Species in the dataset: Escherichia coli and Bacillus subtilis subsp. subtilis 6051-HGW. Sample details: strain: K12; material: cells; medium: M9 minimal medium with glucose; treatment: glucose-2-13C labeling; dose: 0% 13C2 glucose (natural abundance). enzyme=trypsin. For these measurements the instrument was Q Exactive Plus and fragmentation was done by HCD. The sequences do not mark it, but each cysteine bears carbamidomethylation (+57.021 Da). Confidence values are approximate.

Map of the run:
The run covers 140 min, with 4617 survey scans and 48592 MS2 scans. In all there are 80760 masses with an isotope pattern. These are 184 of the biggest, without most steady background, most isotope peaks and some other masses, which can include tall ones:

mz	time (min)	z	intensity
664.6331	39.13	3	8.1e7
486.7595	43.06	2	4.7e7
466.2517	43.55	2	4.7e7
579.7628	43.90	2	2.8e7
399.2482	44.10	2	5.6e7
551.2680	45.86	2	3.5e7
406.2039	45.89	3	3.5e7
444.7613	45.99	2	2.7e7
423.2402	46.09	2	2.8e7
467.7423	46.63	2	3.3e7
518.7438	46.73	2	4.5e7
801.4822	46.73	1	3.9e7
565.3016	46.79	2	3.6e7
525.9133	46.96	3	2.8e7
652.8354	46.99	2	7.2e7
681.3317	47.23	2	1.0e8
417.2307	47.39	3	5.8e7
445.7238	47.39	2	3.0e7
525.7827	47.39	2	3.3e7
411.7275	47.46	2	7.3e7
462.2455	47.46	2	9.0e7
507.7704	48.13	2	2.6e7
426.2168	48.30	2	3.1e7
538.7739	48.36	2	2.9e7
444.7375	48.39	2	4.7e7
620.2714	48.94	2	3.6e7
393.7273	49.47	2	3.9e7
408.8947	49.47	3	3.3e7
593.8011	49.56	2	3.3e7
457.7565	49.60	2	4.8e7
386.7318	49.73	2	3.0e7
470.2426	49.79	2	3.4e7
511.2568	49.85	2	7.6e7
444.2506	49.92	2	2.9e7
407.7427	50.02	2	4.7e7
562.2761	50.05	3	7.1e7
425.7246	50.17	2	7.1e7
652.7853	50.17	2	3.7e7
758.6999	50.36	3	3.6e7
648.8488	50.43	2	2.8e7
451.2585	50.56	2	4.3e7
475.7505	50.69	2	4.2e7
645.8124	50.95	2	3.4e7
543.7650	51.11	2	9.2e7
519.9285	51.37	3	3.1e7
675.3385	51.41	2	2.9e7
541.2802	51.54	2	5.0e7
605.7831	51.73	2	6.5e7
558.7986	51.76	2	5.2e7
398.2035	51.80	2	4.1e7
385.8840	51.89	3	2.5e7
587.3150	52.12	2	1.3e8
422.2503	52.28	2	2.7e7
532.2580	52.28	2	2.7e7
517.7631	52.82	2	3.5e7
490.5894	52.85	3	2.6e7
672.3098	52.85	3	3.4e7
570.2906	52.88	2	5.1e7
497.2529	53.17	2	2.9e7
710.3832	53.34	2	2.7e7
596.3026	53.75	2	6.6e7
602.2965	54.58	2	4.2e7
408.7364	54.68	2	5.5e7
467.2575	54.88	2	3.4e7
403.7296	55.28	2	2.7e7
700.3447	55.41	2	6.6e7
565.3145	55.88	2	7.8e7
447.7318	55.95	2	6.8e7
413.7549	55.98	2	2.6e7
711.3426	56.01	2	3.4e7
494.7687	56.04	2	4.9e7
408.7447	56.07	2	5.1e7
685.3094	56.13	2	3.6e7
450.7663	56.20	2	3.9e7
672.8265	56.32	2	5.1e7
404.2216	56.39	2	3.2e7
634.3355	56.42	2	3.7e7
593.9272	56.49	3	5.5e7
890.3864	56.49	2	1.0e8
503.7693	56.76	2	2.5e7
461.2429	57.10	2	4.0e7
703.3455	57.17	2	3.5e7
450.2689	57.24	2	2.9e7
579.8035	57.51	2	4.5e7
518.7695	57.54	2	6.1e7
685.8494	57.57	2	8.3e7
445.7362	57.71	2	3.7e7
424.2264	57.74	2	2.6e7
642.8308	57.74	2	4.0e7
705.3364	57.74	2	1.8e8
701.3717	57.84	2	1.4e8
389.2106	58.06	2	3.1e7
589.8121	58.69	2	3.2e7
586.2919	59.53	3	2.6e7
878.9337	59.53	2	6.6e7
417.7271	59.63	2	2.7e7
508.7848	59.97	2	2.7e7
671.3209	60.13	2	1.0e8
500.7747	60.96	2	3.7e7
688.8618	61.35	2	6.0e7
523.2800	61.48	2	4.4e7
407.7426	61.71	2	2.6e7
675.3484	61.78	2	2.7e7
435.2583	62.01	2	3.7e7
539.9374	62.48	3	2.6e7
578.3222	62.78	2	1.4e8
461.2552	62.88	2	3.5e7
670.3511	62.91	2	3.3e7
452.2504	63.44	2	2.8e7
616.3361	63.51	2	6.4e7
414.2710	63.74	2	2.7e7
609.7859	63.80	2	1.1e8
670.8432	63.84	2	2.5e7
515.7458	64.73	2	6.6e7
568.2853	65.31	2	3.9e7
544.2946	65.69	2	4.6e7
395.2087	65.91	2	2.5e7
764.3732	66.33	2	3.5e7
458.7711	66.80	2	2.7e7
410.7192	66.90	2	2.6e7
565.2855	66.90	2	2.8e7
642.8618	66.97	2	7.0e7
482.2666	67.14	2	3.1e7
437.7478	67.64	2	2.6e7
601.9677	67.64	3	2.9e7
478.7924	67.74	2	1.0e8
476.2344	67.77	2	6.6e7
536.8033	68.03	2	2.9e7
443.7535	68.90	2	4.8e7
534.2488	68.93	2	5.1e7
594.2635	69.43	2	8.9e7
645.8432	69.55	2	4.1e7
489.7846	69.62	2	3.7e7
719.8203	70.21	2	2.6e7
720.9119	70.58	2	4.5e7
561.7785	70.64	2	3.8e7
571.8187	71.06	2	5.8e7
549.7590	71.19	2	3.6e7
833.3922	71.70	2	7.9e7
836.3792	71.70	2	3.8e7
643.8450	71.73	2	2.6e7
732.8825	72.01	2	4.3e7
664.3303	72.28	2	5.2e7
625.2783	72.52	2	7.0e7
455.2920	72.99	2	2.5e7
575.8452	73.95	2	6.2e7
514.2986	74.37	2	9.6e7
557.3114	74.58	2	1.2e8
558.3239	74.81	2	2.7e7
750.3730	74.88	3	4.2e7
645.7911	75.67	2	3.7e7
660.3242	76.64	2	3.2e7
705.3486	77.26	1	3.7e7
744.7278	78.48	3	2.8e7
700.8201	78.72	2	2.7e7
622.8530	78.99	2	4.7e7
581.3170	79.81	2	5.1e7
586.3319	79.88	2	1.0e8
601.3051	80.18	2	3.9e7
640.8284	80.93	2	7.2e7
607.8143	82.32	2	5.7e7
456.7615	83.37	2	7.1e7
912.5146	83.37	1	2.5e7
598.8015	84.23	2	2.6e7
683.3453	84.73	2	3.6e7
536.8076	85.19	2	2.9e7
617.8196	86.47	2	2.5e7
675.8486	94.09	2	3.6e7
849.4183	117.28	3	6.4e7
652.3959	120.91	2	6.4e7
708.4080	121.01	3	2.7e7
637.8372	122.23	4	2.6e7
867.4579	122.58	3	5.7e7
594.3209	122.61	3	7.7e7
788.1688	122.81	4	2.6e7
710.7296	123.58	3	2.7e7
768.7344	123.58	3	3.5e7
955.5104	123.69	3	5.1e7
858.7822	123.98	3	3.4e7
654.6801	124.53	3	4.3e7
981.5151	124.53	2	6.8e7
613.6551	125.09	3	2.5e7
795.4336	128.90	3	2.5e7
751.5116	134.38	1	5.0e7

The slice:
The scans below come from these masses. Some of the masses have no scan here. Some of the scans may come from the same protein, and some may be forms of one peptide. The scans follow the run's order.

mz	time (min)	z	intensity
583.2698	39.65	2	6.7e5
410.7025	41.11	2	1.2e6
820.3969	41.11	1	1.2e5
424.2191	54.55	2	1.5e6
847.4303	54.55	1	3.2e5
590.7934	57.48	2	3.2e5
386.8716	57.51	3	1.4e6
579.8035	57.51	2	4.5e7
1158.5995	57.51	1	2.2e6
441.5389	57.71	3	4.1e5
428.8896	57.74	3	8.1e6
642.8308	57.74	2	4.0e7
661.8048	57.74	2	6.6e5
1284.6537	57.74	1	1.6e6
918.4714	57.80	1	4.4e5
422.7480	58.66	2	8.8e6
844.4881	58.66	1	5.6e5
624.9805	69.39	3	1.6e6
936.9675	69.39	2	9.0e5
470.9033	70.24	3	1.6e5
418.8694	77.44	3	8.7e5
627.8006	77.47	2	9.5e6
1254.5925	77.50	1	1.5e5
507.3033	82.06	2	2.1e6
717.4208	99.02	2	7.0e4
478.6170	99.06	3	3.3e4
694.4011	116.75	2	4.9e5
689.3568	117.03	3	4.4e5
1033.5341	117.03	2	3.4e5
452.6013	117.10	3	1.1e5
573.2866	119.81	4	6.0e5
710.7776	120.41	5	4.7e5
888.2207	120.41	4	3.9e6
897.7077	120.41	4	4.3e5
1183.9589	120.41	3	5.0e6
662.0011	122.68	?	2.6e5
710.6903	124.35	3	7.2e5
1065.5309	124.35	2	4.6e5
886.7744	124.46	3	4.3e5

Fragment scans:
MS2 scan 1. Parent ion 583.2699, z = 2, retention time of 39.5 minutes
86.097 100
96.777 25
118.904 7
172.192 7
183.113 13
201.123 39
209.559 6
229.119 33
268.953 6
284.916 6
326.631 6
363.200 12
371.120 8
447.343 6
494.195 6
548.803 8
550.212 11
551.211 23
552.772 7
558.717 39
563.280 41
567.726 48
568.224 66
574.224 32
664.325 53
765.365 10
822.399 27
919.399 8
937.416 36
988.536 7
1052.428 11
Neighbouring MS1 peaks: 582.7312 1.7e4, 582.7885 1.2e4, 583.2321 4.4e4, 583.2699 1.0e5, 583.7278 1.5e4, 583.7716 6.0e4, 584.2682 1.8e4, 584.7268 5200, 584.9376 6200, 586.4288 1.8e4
Annotation: 363.200 y3, 563.280 y5, 664.325 y6, 765.365 y7, 822.399 y8, 937.416 y9, 229.119 b2, 201.123 a2, 86.097 Imm-L/I
Peptide candidates:
1) LDDGTTAESTR	almost certain, 99%

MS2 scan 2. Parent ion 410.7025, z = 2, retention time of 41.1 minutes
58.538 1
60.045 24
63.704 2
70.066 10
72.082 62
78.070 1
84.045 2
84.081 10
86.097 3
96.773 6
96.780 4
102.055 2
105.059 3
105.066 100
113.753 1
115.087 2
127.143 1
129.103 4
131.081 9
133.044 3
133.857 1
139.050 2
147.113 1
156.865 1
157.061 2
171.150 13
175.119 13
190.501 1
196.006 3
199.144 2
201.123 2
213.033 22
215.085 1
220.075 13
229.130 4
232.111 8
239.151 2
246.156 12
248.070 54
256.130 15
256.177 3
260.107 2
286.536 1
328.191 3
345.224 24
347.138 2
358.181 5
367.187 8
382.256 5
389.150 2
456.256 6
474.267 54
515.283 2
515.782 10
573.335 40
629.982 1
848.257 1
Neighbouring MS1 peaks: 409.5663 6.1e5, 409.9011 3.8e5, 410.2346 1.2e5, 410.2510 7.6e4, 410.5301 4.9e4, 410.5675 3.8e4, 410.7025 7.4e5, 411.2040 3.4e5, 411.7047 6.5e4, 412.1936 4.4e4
Annotation: 175.119 y1, 246.156 y2, 345.224 y3, 474.267 y4, 573.335 y5, 367.187 y6 2+, 248.070 b2, 347.138 b3, 229.130 y2-NH3, 456.256 y4-H2O, 358.181 y6-H2O 2+, 60.045 a1, 220.075 a2, 232.111 int(CV-CO), 260.107 int(CV), 389.150 int(CVE), 72.082 Imm-V, 84.045 Imm-E-H2O, 102.055 Imm-E, 133.044 Imm-C(cam)
Peptide candidates:
1) SCVEVAR	almost certain, 99%

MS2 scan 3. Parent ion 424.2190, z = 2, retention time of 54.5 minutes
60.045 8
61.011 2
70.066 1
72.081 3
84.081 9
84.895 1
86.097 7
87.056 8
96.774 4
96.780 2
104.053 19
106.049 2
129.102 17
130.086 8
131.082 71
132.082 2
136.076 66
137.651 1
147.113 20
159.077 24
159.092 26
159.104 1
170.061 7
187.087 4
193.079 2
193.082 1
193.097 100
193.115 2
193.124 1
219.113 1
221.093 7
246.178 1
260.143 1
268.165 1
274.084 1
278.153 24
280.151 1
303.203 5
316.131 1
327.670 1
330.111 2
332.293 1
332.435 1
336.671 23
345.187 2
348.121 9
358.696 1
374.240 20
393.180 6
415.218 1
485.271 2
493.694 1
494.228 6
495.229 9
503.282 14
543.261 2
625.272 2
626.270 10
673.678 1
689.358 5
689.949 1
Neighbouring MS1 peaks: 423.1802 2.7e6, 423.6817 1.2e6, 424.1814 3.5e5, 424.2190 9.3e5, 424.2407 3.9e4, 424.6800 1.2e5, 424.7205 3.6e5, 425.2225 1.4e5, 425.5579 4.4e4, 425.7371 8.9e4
Annotation: 147.113 y1, 246.178 y2, 303.203 y3, 374.240 y4, 503.282 y5, 689.358 y6, 345.187 y6 2+, 159.077 b2, 129.102 y1-H2O, 130.086 y1-NH3, 485.271 y5-H2O, 336.671 y6-NH3 2+, 60.045 a1, 131.082 a2, 415.218 precursor-H2O 2+, 72.081 Imm-V, 84.081 Imm-K-NH3, 159.092 Imm-W
Peptide candidates:
1) SAWEAGVK	almost certain, 99%

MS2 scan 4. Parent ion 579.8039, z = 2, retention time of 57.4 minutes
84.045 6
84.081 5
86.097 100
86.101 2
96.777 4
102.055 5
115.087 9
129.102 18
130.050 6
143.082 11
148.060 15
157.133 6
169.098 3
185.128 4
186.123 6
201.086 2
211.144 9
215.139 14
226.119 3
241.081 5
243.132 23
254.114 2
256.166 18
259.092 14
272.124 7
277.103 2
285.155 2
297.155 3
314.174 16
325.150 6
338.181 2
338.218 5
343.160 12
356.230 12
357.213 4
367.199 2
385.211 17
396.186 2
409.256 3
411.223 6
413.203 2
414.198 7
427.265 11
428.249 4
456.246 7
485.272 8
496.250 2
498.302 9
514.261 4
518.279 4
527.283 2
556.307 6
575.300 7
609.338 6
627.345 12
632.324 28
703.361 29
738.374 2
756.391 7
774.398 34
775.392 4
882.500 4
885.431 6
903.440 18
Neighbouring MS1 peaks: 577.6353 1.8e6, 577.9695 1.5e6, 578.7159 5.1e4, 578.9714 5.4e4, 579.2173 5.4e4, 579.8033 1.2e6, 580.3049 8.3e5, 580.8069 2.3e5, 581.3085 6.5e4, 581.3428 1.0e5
Annotation: 148.060 y1, 277.103 y2, 518.279 y4, 575.300 y5, 632.324 y6, 703.361 y7, 774.398 y8, 903.440 y9, 143.082 b2, 256.166 b3, 385.211 b4, 456.246 b5, 527.283 b6, 882.500 b10, 130.050 y1-H2O, 259.092 y2-H2O, 756.391 y8-H2O, 885.431 y9-H2O, 367.199 b4-H2O, 115.087 a2, 357.213 a4, 428.249 a5, 157.133 int(AI-CO), 185.128 int(AI), 186.123 int(GK), 201.086 int(EA), 215.139 int(IE-CO), 243.132 int(IE), 254.114 int(EAA-H2O), 272.124 int(EAA), 356.230 int(GGKI), 84.045 Imm-E-H2O, 84.081 Imm-K-NH3, 86.097 Imm-L/I, 102.055 Imm-E
Peptide candidates:
1) AAIEAAGGKIEE	almost certain, 99%

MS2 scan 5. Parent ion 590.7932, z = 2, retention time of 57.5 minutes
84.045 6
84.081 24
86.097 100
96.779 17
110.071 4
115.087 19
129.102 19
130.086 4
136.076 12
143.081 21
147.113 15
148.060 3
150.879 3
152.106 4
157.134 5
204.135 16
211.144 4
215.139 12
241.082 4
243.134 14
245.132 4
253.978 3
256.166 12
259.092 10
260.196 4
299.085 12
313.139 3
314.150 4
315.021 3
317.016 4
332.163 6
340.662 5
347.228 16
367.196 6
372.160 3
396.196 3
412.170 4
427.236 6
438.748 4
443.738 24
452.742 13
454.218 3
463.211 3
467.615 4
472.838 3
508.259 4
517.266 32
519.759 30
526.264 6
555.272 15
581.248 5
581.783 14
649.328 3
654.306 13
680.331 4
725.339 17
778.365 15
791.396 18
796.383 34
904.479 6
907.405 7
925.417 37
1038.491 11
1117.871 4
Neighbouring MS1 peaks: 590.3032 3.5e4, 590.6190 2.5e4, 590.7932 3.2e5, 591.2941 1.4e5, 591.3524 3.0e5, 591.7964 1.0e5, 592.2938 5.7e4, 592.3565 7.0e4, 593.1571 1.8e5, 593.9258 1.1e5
Against scan 4, the neutral mass is about 21.98 Da heavier. The peaks in common include scan 4's b2, b3 and y1. Moved by the same mass: scan 4's y2 to 299.085, y6 to 654.306, y7 to 725.339, y8 to 796.383, y9 to 925.417.
Annotation: 148.060 y1, 299.085 y2, 412.170 y3, 654.306 y6, 725.339 y7, 796.383 y8, 925.417 y9, 463.211 y9 2+, 1038.491 y10, 519.759 y10 2+, 555.272 y11 2+, 143.081 b2, 256.166 b3, 517.266 b11 2+, 778.365 y8-H2O, 907.405 y9-H2O, 454.218 y9-H2O 2+, 367.196 b4-H2O, 508.259 b11-H2O 2+, 115.087 a2, 581.783 precursor-H2O 2+, 215.139 int(IE-CO), 243.134 int(IE), 84.045 Imm-E-H2O, 84.081 Imm-K-NH3, 86.097 Imm-L/I
Peptide candidates:
1) AAIEAAGGKIEE, carrying a sodium ion in place of a proton (+21.982 Da) at an undetermined site	highly likely, 90%

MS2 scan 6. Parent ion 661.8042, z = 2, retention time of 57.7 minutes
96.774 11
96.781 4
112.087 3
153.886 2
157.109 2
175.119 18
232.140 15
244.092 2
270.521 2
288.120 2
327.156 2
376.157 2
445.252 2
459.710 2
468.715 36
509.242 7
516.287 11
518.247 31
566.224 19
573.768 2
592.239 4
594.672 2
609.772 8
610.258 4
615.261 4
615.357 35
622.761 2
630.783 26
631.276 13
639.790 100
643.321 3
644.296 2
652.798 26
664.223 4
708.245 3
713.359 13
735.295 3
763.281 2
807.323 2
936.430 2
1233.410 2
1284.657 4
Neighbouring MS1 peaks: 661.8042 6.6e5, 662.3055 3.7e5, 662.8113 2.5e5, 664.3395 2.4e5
Annotation: 175.119 y1, 445.252 y4, 516.287 y5, 615.357 y6, 936.430 y9, 468.715 y9 2+, 518.247 y10 2+, 288.120 b3, 708.245 b7, 807.323 b8, 157.109 y1-H2O, 376.157 y7-NH3 2+, 459.710 y9-H2O 2+, 509.242 y10-H2O 2+, 573.768 y11-H2O 2+, 652.798 precursor-H2O 2+, 112.087 Imm-R-NH3
Peptide candidates:
1) TGEVPADVAAQAR, carrying a calcium ion in place of two protons (+37.947 Da) at an undetermined site	highly likely, 90%

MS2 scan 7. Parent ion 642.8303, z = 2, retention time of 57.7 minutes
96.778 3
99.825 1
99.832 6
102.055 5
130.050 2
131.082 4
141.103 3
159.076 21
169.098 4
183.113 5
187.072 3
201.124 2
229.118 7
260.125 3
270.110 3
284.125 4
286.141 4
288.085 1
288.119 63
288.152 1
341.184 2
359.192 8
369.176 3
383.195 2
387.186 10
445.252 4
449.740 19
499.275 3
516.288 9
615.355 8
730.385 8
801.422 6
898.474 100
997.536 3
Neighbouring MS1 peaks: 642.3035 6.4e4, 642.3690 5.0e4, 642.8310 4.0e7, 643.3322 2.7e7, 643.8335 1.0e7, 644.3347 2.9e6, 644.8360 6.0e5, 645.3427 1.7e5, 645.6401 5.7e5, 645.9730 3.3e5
Against scan 6, this peptide measures about 37.95 Da lighter. The peaks in common include scan 6's b3, y4, y5 and y6. Shifted by that mass, divided by the ion's charge: scan 6's y9 to 898.474, y9 2+ to 449.740, y10 2+ to 499.275.
Annotation: 445.252 y4, 516.288 y5, 615.355 y6, 730.385 y7, 801.422 y8, 898.474 y9, 449.740 y9 2+, 997.536 y10, 499.275 y10 2+, 159.076 b2, 288.119 b3, 387.186 b4, 270.110 b3-H2O, 369.176 b4-H2O, 131.082 a2, 260.125 a3, 359.192 a4, 141.103 int(PA-CO), 169.098 int(PA), 187.072 int(GE), 201.124 int(EV-CO), 229.118 int(EV), 284.125 int(PAD), 286.141 int(GEV), 383.195 int(GEVP), 102.055 Imm-E
Peptide candidates:
1) TGEVPADVAAQAR	almost certain, 99%

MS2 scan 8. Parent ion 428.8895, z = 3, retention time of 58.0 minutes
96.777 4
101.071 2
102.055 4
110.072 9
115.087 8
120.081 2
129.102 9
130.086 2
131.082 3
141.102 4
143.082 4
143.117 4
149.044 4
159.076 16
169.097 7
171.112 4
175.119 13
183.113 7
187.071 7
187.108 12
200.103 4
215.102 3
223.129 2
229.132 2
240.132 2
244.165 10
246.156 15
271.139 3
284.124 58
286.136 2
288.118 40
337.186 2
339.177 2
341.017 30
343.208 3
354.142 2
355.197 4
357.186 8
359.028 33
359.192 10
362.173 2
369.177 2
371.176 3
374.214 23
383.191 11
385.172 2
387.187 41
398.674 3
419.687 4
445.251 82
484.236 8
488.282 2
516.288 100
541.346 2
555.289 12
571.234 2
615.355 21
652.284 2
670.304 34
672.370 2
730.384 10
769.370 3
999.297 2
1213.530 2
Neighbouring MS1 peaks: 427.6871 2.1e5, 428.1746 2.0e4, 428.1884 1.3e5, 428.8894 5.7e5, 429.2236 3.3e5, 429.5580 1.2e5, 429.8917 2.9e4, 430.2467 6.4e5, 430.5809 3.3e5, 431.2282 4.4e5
The same neutral mass as scan 7, at another charge and at about the same time. The peaks in common include scan 7's b2, b3, b4, y4, y5, y6 and y7.
Annotation: 175.119 y1, 246.156 y2, 374.214 y3, 445.251 y4, 223.129 y4 2+, 516.288 y5, 615.355 y6, 730.384 y7, 159.076 b2, 288.118 b3, 387.187 b4, 484.236 b5, 670.304 b7, 769.370 b8, 229.132 y2-NH3, 357.186 y3-NH3, 369.177 b4-H2O, 131.082 a2, 359.192 a4, 115.087 int(AA-CO), 141.102 int(PA-CO), 143.082 int(AA), 143.117 int(VA-CO), 169.097 int(PA), 171.112 int(VA), 187.071 int(GE), 187.108 int(DV-CO), 200.103 int(AQ), 215.102 int(DV), 271.139 int(AAQ), 284.124 int(PAD), 383.191 int(GEVP), 101.071 Imm-Q, 102.055 Imm-E
Peptide candidates:
1) TGEVPADVAAQAR	almost certain, 99%

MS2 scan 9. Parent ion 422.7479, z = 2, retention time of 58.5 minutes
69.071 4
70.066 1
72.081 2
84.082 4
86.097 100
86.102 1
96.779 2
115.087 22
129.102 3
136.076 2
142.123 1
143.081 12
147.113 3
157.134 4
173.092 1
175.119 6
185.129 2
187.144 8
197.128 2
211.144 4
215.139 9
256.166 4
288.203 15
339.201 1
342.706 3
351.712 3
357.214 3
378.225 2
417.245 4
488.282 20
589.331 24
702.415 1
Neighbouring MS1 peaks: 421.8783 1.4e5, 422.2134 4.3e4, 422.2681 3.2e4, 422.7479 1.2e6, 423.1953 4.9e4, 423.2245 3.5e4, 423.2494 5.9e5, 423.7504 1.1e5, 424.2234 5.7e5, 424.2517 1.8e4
Annotation: 175.119 y1, 288.203 y2, 417.245 y3, 488.282 y4, 589.331 y5, 702.415 y6, 351.712 y6 2+, 143.081 b2, 256.166 b3, 357.214 b4, 342.706 y6-H2O 2+, 378.225 y7-H2O 2+, 339.201 b4-H2O, 115.087 a2, 157.134 int(AI-CO), 173.092 int(TA), 185.129 int(AI), 187.144 int(IT-CO), 197.128 int(IT-H2O), 215.139 int(IT), 86.097 Imm-L/I
Peptide candidates:
1) AAITAEIR	almost certain, 98%

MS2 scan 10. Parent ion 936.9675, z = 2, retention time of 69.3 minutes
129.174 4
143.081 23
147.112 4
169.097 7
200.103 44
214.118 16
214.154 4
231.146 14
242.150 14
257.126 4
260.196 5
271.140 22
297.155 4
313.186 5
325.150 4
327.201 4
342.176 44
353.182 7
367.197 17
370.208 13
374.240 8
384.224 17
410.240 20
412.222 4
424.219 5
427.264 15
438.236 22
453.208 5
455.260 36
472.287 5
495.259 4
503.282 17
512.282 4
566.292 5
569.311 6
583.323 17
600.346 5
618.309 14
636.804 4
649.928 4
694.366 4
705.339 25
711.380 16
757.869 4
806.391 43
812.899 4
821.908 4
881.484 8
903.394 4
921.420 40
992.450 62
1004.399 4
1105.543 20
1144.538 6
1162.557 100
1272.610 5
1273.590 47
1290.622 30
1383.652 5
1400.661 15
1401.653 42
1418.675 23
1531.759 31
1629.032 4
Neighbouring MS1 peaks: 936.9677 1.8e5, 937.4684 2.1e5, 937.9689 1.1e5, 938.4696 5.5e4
Annotation: 147.112 y1, 260.196 y2, 374.240 y3, 503.282 y4, 618.309 y5, 705.339 y6, 806.391 y7, 921.420 y8, 992.450 y9, 1105.543 y10, 1162.557 y11, 1290.622 y12, 1418.675 y13, 1531.759 y14, 143.081 b2, 214.118 b3, 342.176 b4, 455.260 b5, 583.323 b6, 711.380 b7, 881.484 b9, 903.394 y8-H2O, 1144.538 y11-H2O, 1272.610 y12-H2O, 1273.590 y12-NH3, 636.804 y12-H2O 2+, 1400.661 y13-H2O, 1401.653 y13-NH3, 757.869 y14-NH3 2+, 821.908 y15-NH3 2+, 325.150 b4-NH3, 438.236 b5-NH3, 566.292 b6-NH3, 427.264 a5, 200.103 int(AQ), 214.154 int(QL-CO), 242.150 int(QL), 257.126 int(QQ), 271.140 int(AAQ), 313.186 int(AQL), 370.208 int(QLQ), 384.224 int(AAQL)
Peptide candidates:
1) AAAQLQQGLADTSDENLK	almost certain, 99%

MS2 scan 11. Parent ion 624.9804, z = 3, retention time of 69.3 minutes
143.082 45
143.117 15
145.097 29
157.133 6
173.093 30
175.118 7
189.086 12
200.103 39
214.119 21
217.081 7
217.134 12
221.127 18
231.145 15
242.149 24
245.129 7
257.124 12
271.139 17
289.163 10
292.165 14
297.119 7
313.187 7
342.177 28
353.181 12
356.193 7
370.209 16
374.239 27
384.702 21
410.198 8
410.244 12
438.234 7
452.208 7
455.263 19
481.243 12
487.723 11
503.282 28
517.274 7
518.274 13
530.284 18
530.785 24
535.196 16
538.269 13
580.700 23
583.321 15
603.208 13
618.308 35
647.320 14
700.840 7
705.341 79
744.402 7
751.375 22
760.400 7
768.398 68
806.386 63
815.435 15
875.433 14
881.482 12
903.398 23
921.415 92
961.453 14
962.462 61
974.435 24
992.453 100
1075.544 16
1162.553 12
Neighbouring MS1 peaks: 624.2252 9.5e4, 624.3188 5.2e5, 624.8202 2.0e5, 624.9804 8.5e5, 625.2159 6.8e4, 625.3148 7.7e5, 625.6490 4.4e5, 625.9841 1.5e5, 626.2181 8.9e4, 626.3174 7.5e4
The same neutral mass as scan 10, at another charge and at about the same time. Recurring here: that scan's y3, y4, y5, y6, y7, y8, y9 and y11.
Annotation: 374.239 y3, 503.282 y4, 618.308 y5, 705.341 y6, 806.386 y7, 921.415 y8, 992.453 y9, 1162.553 y11, 143.082 b2, 214.119 b3, 342.177 b4, 455.263 b5, 583.321 b6, 768.398 b8, 881.482 b9, 903.398 y8-H2O, 452.208 y8-H2O 2+, 974.435 y9-H2O, 487.723 y9-H2O 2+, 700.840 y13-H2O 2+, 438.234 b5-NH3, 751.375 b8-NH3, 189.086 int(TS), 200.103 int(AQ), 217.081 int(DT), 242.149 int(QL), 257.124 int(QQ), 271.139 int(AAQ), 313.187 int(AQL), 370.209 int(QLQ)
Peptide candidates:
1) AAAQLQQGLADTSDENLK	almost certain, 99%

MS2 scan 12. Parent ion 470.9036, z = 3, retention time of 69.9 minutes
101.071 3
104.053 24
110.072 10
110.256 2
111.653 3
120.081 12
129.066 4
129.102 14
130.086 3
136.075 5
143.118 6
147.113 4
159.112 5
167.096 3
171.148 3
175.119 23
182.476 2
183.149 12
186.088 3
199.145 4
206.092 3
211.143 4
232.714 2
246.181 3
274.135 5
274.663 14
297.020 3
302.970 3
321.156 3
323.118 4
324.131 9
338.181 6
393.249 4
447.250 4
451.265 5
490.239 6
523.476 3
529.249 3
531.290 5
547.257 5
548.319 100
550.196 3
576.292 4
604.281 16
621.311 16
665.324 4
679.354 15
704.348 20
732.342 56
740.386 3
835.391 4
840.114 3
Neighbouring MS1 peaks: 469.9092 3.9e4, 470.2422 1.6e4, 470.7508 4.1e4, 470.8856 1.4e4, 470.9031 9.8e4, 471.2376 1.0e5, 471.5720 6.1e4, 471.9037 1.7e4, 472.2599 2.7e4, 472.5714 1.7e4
Annotation: 175.119 y1, 338.181 y2, 451.265 y3, 548.319 y4, 274.663 y4 2+, 679.354 y5, 490.239 b4, 547.257 b5, 274.135 b5 2+, 604.281 b6, 732.342 b7, 321.156 y2-NH3, 531.290 y4-NH3, 529.249 b5-H2O, 704.348 a7, 183.149 int(PL-CO), 186.088 int(GQ), 211.143 int(PL), 101.071 Imm-Q, 104.053 Imm-M, 120.081 Imm-F, 136.075 Imm-Y
Peptide candidates:
1) RGFEGGQMPLYR	almost certain, 99%

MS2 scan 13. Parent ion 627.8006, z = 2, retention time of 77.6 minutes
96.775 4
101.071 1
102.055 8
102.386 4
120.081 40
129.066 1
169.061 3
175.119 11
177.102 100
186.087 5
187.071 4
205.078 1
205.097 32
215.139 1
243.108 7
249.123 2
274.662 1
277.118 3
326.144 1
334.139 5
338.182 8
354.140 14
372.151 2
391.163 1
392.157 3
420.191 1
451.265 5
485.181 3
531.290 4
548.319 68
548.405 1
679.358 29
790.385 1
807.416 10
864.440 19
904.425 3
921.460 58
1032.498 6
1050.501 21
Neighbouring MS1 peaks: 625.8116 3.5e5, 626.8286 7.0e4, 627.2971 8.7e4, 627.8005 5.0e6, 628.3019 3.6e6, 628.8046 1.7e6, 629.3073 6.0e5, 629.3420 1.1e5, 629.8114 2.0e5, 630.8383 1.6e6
Compared with scan 12, this peptide measures about 156.10 Da lighter. Recurring here: scan 12's y1, y2, y3, y4 and y5. Shifted by that mass: that scan's b4 to 334.139 (b3 here), b5 to 391.163 (b4 here).
Annotation: 175.119 y1, 338.182 y2, 451.265 y3, 548.319 y4, 679.358 y5, 807.416 y6, 864.440 y7, 921.460 y8, 1050.501 y9, 205.097 b2, 334.139 b3, 391.163 b4, 531.290 y4-NH3, 790.385 y6-NH3, 904.425 y8-NH3, 1032.498 y9-H2O, 177.102 a2, 169.061 int(EG-H2O), 186.087 int(GQ), 187.071 int(EG), 243.108 int(GGQ), 249.123 int(FE-CO), 277.118 int(FE), 372.151 int(EGGQ), 101.071 Imm-Q, 102.055 Imm-E, 120.081 Imm-F
Peptide candidates:
1) GFEGGQMPLYR	almost certain, 99%

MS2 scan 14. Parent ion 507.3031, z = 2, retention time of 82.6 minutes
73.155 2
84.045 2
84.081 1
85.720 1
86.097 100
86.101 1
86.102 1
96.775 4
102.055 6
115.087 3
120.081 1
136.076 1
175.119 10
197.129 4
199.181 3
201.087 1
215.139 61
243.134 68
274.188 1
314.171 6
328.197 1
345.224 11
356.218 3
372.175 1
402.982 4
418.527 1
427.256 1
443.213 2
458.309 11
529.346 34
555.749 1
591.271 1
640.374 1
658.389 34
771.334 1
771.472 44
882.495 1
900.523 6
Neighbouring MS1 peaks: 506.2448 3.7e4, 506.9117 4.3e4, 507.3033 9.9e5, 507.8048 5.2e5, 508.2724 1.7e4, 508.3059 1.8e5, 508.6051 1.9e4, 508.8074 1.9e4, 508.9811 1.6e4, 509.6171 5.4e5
Annotation: 175.119 y1, 274.188 y2, 345.224 y3, 458.309 y4, 529.346 y5, 658.389 y6, 771.472 y7, 900.523 y8, 243.134 b2, 356.218 b3, 328.197 y3-NH3, 640.374 y6-H2O, 215.139 a2, 201.087 int(EA), 314.171 int(IEA), 372.175 int(EIE), 427.256 int(IEAI), 443.213 int(EIEA), 84.045 Imm-E-H2O, 86.097 Imm-L/I, 102.055 Imm-E
Peptide candidates:
1) IEIEAIAVR	highly likely, 90%
2) LEIEAIAVR	less likely, 10%
The I/L forms fit the peaks equally well.

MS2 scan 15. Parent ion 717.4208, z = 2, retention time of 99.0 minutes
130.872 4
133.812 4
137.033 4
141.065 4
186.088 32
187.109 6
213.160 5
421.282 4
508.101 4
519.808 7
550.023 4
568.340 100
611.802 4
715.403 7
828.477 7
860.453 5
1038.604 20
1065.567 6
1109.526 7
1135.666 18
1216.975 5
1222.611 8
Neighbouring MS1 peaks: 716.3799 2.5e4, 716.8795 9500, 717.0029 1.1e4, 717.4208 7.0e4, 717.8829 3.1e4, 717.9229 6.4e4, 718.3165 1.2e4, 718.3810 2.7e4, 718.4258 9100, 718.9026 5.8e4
Annotation: 715.403 y7, 828.477 y8, 1038.604 y10, 519.808 y10 2+, 1135.666 y11, 568.340 y11 2+, 186.088 b2, 187.109 int(SV), 421.282 int(LPPL)
Peptide candidates:
1) ANLPPLLSVPVGEK	highly likely, 90%

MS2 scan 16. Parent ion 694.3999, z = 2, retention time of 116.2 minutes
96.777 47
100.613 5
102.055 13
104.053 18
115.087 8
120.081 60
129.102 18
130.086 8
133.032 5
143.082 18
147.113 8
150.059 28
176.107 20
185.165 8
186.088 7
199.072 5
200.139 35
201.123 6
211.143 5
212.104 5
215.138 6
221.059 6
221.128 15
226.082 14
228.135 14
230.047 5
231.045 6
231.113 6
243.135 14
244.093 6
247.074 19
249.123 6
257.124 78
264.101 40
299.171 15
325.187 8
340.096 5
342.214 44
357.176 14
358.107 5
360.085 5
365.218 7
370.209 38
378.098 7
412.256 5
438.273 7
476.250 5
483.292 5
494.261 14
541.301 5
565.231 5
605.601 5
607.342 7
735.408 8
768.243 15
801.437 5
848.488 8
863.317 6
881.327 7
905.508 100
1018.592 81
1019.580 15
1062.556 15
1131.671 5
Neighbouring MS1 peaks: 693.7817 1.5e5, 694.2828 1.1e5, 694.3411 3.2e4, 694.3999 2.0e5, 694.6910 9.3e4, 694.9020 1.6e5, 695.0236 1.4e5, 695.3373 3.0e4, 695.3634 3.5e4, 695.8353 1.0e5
Annotation: 147.113 y1, 365.218 y3, 494.261 y4, 607.342 y5, 735.408 y6, 848.488 y7, 905.508 y8, 1018.592 y9, 1131.671 y10, 143.082 b2, 257.124 b3, 370.209 b4, 483.292 b5, 129.102 y1-H2O, 130.086 y1-NH3, 200.139 y2-H2O, 201.123 y2-NH3, 476.250 y4-H2O, 115.087 a2, 342.214 a4, 186.088 int(AN), 215.138 int(IE-CO), 228.135 int(NI), 243.135 int(IE), 299.171 int(ANI), 412.256 int(ANII), 102.055 Imm-E, 120.081 Imm-F
Peptide candidates:
1) AANIIGIQIEFAK	almost certain, 99%

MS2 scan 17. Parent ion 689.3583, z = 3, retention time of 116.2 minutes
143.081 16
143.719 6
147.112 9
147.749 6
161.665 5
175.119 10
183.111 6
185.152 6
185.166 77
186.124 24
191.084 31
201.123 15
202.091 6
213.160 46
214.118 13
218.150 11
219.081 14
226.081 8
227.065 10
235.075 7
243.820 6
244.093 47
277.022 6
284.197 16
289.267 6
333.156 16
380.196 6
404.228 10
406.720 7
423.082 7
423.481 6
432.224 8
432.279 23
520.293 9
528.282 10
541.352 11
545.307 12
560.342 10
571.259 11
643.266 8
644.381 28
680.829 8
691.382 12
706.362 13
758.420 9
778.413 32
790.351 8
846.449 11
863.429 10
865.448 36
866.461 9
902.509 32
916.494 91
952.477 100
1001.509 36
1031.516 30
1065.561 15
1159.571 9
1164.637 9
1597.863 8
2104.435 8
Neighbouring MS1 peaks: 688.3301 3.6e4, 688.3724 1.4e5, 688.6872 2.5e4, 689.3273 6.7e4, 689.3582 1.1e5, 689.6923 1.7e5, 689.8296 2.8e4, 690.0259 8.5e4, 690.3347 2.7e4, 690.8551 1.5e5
Annotation: 147.112 y1, 218.150 y2, 432.279 y4, 560.342 y5, 691.382 y6, 778.413 y7, 865.448 y8, 952.477 y9, 1065.561 y10, 213.160 b2, 284.197 b3, 545.307 b5, 644.381 b6, 758.420 b7, 1001.509 b9, 201.123 y2-NH3, 528.282 b5-NH3, 185.166 a2, 186.124 int(NV-CO), 214.118 int(NV), 244.093 int(QD), 333.156 int(AFN), 432.224 int(AFNV)
Peptide candidates:
1) VIAFNVNQDISSSMQTLAK	almost certain, 99%
Probable second peptide in the scan: SMQDPIADMLTR, charge 2, m/z 689.33; its peaks: 175.119 y1, 219.081 b2, 520.293 y4, 916.494 y8, 1031.516 y9, 1159.571 y10

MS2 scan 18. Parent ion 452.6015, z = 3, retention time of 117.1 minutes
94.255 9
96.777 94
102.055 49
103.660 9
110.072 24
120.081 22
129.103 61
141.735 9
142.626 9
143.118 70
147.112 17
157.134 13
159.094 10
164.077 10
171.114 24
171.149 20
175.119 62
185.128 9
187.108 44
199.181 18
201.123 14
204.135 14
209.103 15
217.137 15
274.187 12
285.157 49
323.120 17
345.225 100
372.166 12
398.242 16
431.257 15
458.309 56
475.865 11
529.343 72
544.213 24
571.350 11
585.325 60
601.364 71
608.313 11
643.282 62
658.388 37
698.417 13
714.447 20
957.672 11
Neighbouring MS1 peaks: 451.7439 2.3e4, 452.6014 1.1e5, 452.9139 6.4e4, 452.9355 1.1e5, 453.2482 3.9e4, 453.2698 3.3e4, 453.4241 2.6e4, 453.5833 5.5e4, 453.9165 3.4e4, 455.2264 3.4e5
Relative to scan 14, this peptide measures about 342.19 Da heavier. Recurring here: scan 14's y1, y2, y3, y4, y5 and y6. Shifted by that mass: that scan's b2 to 585.325 (b5 here).
Annotation: 175.119 y1, 274.187 y2, 345.225 y3, 458.309 y4, 529.343 y5, 658.388 y6, 571.350 y10 2+, 585.325 b5, 187.108 a2, 102.055 Imm-E
Peptide candidates:
1) DVKIEIEAIAVR	highly likely, 90%
2) DVKLEIEAIAVR	less likely, 10%
The I/L forms fit the peaks equally well.

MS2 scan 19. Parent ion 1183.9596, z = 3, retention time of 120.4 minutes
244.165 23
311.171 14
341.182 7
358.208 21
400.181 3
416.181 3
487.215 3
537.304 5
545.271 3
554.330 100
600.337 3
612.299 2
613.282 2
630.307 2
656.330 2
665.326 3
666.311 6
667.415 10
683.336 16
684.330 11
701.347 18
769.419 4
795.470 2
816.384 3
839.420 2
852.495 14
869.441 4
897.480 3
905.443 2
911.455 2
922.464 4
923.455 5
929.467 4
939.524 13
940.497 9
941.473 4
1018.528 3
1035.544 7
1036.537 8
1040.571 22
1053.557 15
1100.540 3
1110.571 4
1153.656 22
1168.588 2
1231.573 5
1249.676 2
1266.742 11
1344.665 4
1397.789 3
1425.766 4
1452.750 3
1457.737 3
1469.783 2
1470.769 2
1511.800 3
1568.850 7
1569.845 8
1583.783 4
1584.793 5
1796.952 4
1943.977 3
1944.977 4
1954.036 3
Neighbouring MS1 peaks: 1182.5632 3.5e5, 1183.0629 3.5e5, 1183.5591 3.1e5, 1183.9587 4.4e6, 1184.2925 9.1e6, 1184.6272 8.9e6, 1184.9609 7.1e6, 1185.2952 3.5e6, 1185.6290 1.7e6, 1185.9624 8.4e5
Annotation: 244.165 y2, 358.208 y3, 554.330 y5, 667.415 y6, 795.470 y7, 852.495 y8, 939.524 y9, 1040.571 y10, 1153.656 y11, 1266.742 y12, 1397.789 y13, 1568.850 y15, 1796.952 y17, 630.307 b6, 701.347 b7, 869.441 b9, 1053.557 b11, 1110.571 b12, 1469.783 b15, 341.182 y3-NH3, 537.304 y5-NH3, 612.299 b6-H2O, 613.282 b6-NH3, 683.336 b7-H2O, 684.330 b7-NH3, 922.464 b10-H2O, 923.455 b10-NH3, 1035.544 b11-H2O, 1036.537 b11-NH3, 1452.750 b15-NH3, 311.171 int(PVN), 400.181 int(QGVD), 416.181 int(ATEN), 545.271 int(PYVQG), 1569.845 y15 M+1
Peptide candidates:
1) TIATENAPAAIGPYVQGVDLGNMIITSGQIPVNPK	almost certain, 99%

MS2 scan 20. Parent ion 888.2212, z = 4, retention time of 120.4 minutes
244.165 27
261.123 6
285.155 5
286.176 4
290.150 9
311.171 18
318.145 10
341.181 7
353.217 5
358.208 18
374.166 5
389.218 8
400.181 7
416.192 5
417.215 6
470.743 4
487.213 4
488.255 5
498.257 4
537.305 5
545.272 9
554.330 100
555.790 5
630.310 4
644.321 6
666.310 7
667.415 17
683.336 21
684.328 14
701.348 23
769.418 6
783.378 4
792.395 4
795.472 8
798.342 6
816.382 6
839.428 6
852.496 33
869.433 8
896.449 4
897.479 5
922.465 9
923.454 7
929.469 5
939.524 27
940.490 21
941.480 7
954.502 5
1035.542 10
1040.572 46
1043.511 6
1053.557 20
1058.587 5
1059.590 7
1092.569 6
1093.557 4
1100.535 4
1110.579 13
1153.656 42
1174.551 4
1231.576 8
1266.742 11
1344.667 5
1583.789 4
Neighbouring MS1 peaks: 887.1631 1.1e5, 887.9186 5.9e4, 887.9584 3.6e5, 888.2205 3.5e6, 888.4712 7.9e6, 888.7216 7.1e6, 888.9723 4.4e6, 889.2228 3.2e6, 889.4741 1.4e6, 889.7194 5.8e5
Same neutral mass as scan 19, in a different charge state and at about the same time. Shared peaks include that scan's y5, y6, y7, y8, y9, y10, y11 and y12.
Annotation: 244.165 y2, 358.208 y3, 554.330 y5, 667.415 y6, 795.472 y7, 852.496 y8, 939.524 y9, 1040.572 y10, 1153.656 y11, 1266.742 y12, 286.176 b3, 630.310 b6, 701.348 b7, 869.433 b9, 1053.557 b11, 1110.579 b12, 341.181 y3-NH3, 537.305 y5-NH3, 498.257 b5-H2O, 683.336 b7-H2O, 922.465 b10-H2O, 923.454 b10-NH3, 1035.542 b11-H2O, 1092.569 b12-H2O, 1093.557 b12-NH3, 261.123 int(PY), 285.155 int(VQG), 311.171 int(PVN), 318.145 int(GPY), 353.217 int(PAAI), 374.166 int(TSGQ), 400.181 int(QGVD), 417.215 int(GPYV), 545.272 int(PYVQG)
Peptide candidates:
1) TIATENAPAAIGPYVQGVDLGNMIITSGQIPVNPK	almost certain, 99%

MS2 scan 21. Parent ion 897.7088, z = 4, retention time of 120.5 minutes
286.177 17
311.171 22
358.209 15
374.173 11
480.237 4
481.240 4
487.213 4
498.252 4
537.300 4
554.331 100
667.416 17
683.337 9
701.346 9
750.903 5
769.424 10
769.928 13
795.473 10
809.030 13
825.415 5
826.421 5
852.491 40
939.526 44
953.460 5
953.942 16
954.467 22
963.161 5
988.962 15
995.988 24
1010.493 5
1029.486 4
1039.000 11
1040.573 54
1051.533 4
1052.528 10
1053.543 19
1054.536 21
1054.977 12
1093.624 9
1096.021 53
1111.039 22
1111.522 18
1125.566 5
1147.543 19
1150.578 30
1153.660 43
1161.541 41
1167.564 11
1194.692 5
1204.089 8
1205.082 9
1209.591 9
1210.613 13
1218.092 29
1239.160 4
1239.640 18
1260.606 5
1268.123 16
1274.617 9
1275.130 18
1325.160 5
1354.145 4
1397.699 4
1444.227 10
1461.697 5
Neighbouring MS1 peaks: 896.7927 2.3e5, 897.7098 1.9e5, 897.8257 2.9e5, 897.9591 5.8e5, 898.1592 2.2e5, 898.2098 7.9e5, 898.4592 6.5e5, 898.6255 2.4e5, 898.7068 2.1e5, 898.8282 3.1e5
Annotation: 358.209 y3, 554.331 y5, 667.416 y6, 795.473 y7, 852.491 y8, 939.526 y9, 1040.573 y10, 1153.660 y11, 995.988 y19 2+, 1239.640 y23 2+, 1268.123 y24 2+, 1444.227 y28 2+, 286.177 b3, 701.346 b7, 1053.543 b11, 537.300 y5-NH3, 1051.533 y20-NH3 2+, 498.252 b5-H2O, 683.337 b7-H2O, 311.171 int(PVN)
Peptide candidates:
1) TIATENAPAAIGPYVQGVDLGNMIITSGQIPVNPK and a calcium ion in place of two protons (+37.947 Da), position not fixed by the fragments	about even, 40%

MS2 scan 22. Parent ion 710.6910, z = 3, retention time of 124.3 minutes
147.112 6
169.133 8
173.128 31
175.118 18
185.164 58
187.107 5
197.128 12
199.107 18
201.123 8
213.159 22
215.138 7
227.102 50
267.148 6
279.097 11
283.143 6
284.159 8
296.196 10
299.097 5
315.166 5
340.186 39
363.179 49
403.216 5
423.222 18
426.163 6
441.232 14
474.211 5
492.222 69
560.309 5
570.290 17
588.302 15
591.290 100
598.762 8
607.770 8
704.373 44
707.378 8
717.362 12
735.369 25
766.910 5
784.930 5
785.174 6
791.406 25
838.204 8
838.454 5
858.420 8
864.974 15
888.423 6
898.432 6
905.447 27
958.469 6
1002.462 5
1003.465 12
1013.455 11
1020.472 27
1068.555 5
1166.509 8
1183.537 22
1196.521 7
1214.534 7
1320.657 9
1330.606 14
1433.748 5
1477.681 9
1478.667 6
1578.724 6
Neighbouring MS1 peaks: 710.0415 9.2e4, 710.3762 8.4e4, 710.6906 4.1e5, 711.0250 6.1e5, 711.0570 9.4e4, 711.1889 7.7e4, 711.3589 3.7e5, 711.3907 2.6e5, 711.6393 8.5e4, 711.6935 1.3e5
Annotation: 175.118 y1, 363.179 y3, 492.222 y4, 591.290 y5, 704.373 y6, 791.406 y7, 905.447 y8, 1020.472 y9, 1183.537 y10, 1330.606 y11, 1477.681 y12, 1578.724 y13, 213.159 b2, 474.211 y4-H2O, 888.423 y8-NH3, 1002.462 y9-H2O, 1166.509 y10-NH3, 185.164 a2, 169.133 int(VP-CO), 173.128 int(SL-CO), 197.128 int(VP), 199.107 int(PE-CO), 201.123 int(SL), 215.138 int(LT), 227.102 int(PE), 279.097 int(YD), 315.166 int(NSL), 340.186 int(PEL), 426.163 int(FYD), 441.232 int(PELT), 588.302 int(PELTF), 735.369 int(PELTFF)
Peptide candidates:
1) IVPELTFFYDNSLVEGMR	almost certain, 99%

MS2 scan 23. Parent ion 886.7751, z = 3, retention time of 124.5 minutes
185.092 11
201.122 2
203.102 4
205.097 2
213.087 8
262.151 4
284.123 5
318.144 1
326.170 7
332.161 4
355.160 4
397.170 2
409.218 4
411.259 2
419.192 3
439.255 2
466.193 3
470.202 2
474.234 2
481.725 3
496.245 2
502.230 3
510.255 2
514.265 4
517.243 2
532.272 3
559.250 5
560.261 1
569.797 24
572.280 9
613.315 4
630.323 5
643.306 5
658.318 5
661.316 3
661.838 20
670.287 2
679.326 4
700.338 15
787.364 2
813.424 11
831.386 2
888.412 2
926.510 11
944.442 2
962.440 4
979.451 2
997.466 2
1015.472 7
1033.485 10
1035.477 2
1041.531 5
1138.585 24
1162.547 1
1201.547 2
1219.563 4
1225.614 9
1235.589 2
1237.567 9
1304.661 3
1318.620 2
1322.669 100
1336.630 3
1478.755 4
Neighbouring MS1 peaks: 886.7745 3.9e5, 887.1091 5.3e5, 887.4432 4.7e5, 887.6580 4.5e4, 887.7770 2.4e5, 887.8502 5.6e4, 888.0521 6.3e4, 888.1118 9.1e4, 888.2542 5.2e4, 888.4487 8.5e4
Annotation: 262.151 y2, 409.218 y3, 572.280 y4, 700.338 y5, 813.424 y6, 926.510 y7, 1041.531 y8, 1138.585 y9, 569.797 y9 2+, 1225.614 y10, 613.315 y10 2+, 1322.669 y11, 661.838 y11 2+, 1478.755 y13, 203.102 b2, 679.326 b6, 962.440 b9, 1033.485 b10, 1237.567 b12, 1336.630 b13, 1304.661 y11-H2O, 185.092 b2-H2O, 332.161 b3-H2O, 419.192 b4-H2O, 532.272 b5-H2O, 661.316 b6-H2O, 944.442 b9-H2O, 1015.472 b10-H2O, 1162.547 b11-H2O, 1219.563 b12-H2O, 1318.620 b13-H2O, 201.122 int(SL), 205.097 int(FG), 213.087 int(PD), 284.123 int(PDA), 326.170 int(PDL), 355.160 int(PDAA), 397.170 int(PSPD), 439.255 int(PDLI), 502.230 int(PDAAF), 510.255 int(PSPDL), 559.250 int(PDAAFG)
Peptide candidates:
1) TTFSLEPDAAFGVPSPDLIQYFSR	almost certain, 99%

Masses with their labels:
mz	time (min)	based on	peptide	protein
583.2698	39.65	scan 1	LDDGTTAESTR	fkpB
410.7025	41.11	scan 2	SCVEVAR	ridA
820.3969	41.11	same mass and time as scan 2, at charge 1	SCVEVAR	ridA
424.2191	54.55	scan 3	SAWEAGVK	yfgM
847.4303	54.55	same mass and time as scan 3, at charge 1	SAWEAGVK	yfgM
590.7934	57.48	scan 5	AAIEAAGGKIEE plus a sodium ion in place of a proton (+21.982 Da), site not determined	rplO
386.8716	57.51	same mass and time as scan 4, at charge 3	AAIEAAGGKIEE	rplO
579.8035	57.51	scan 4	AAIEAAGGKIEE	rplO
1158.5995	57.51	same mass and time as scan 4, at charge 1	AAIEAAGGKIEE	rplO
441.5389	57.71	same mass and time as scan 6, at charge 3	TGEVPADVAAQAR with a calcium ion in place of two protons (+37.947 Da) (unlocalised)	ridA
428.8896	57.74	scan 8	TGEVPADVAAQAR	ridA
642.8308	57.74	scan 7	TGEVPADVAAQAR	ridA
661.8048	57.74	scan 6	TGEVPADVAAQAR, carrying a calcium ion in place of two protons (+37.947 Da) at an undetermined site	ridA
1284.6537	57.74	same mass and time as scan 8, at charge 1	TGEVPADVAAQAR	ridA
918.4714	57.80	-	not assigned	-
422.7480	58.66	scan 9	AAITAEIR	rplO (or a close relative)
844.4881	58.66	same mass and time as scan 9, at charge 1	AAITAEIR	rplO (or a close relative)
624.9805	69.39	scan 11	AAAQLQQGLADTSDENLK	yfgM
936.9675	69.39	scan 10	AAAQLQQGLADTSDENLK	yfgM
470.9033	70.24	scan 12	RGFEGGQMPLYR	rplO
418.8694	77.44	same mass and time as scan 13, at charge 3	GFEGGQMPLYR	rplO
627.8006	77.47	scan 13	GFEGGQMPLYR	rplO
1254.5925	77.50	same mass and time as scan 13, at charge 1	GFEGGQMPLYR	rplO
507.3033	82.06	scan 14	IEIEAIAVR	ridA (or a close relative)
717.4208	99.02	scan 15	ANLPPLLSVPVGEK	rseB
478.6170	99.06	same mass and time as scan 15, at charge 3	ANLPPLLSVPVGEK	rseB
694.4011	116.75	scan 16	AANIIGIQIEFAK	rplO
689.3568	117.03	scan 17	VIAFNVNQDISSSMQTLAK	rseB
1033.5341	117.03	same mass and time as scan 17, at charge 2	VIAFNVNQDISSSMQTLAK	rseB
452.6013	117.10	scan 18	DVKIEIEAIAVR	ridA (or a close relative)
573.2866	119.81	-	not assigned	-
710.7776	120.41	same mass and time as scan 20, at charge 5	TIATENAPAAIGPYVQGVDLGNMIITSGQIPVNPK	ridA
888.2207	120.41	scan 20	TIATENAPAAIGPYVQGVDLGNMIITSGQIPVNPK	ridA
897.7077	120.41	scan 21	TIATENAPAAIGPYVQGVDLGNMIITSGQIPVNPK + a calcium ion in place of two protons (+37.947 Da) (site open) (only a guess)	ridA, if the peptide is right
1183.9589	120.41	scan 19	TIATENAPAAIGPYVQGVDLGNMIITSGQIPVNPK	ridA
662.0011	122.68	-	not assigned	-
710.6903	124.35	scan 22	IVPELTFFYDNSLVEGMR	rbfA
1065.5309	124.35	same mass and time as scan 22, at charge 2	IVPELTFFYDNSLVEGMR	rbfA
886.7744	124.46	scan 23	TTFSLEPDAAFGVPSPDLIQYFSR	fkpB

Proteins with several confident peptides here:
- Scans 1 and 23: 2 peptides of FKBP-type 16 kDa peptidyl-prolyl cis-trans isomerase (fkpB, P0AEM2). These scans cover residues 19-29 and 61-84 of its 149 residues.
- Scans 2, 6, 7, 8, 14, 18, 19 and 20: 5 peptides of 2-iminobutanoate/2-iminopropanoate deaminase (ridA, P0AF93). These scans cover residues 4-51, 106-112 and 116-127 of its 128 residues. 2 of the peptides could also come from a close relative. Scan 21 may belong here too.
- Scans 3, 10 and 11: 2 peptides of Ancillary SecYEG translocon subunit (yfgM, P76576). These scans cover residues 107-124 and 179-186 of its 206 residues.
- Scans 4, 5, 9, 12, 13 and 16: 5 peptides of Large ribosomal subunit protein uL15 (rplO, P02413). These scans cover residues 48-59, 71-78, 97-109 and 133-144 of its 144 residues. 1 of the peptides could also come from a close relative.
- Scans 15 and 17: 2 peptides of Sigma-E factor regulatory protein RseB (rseB, P0AFY0). These scans cover residues 185-217 of its 318 residues.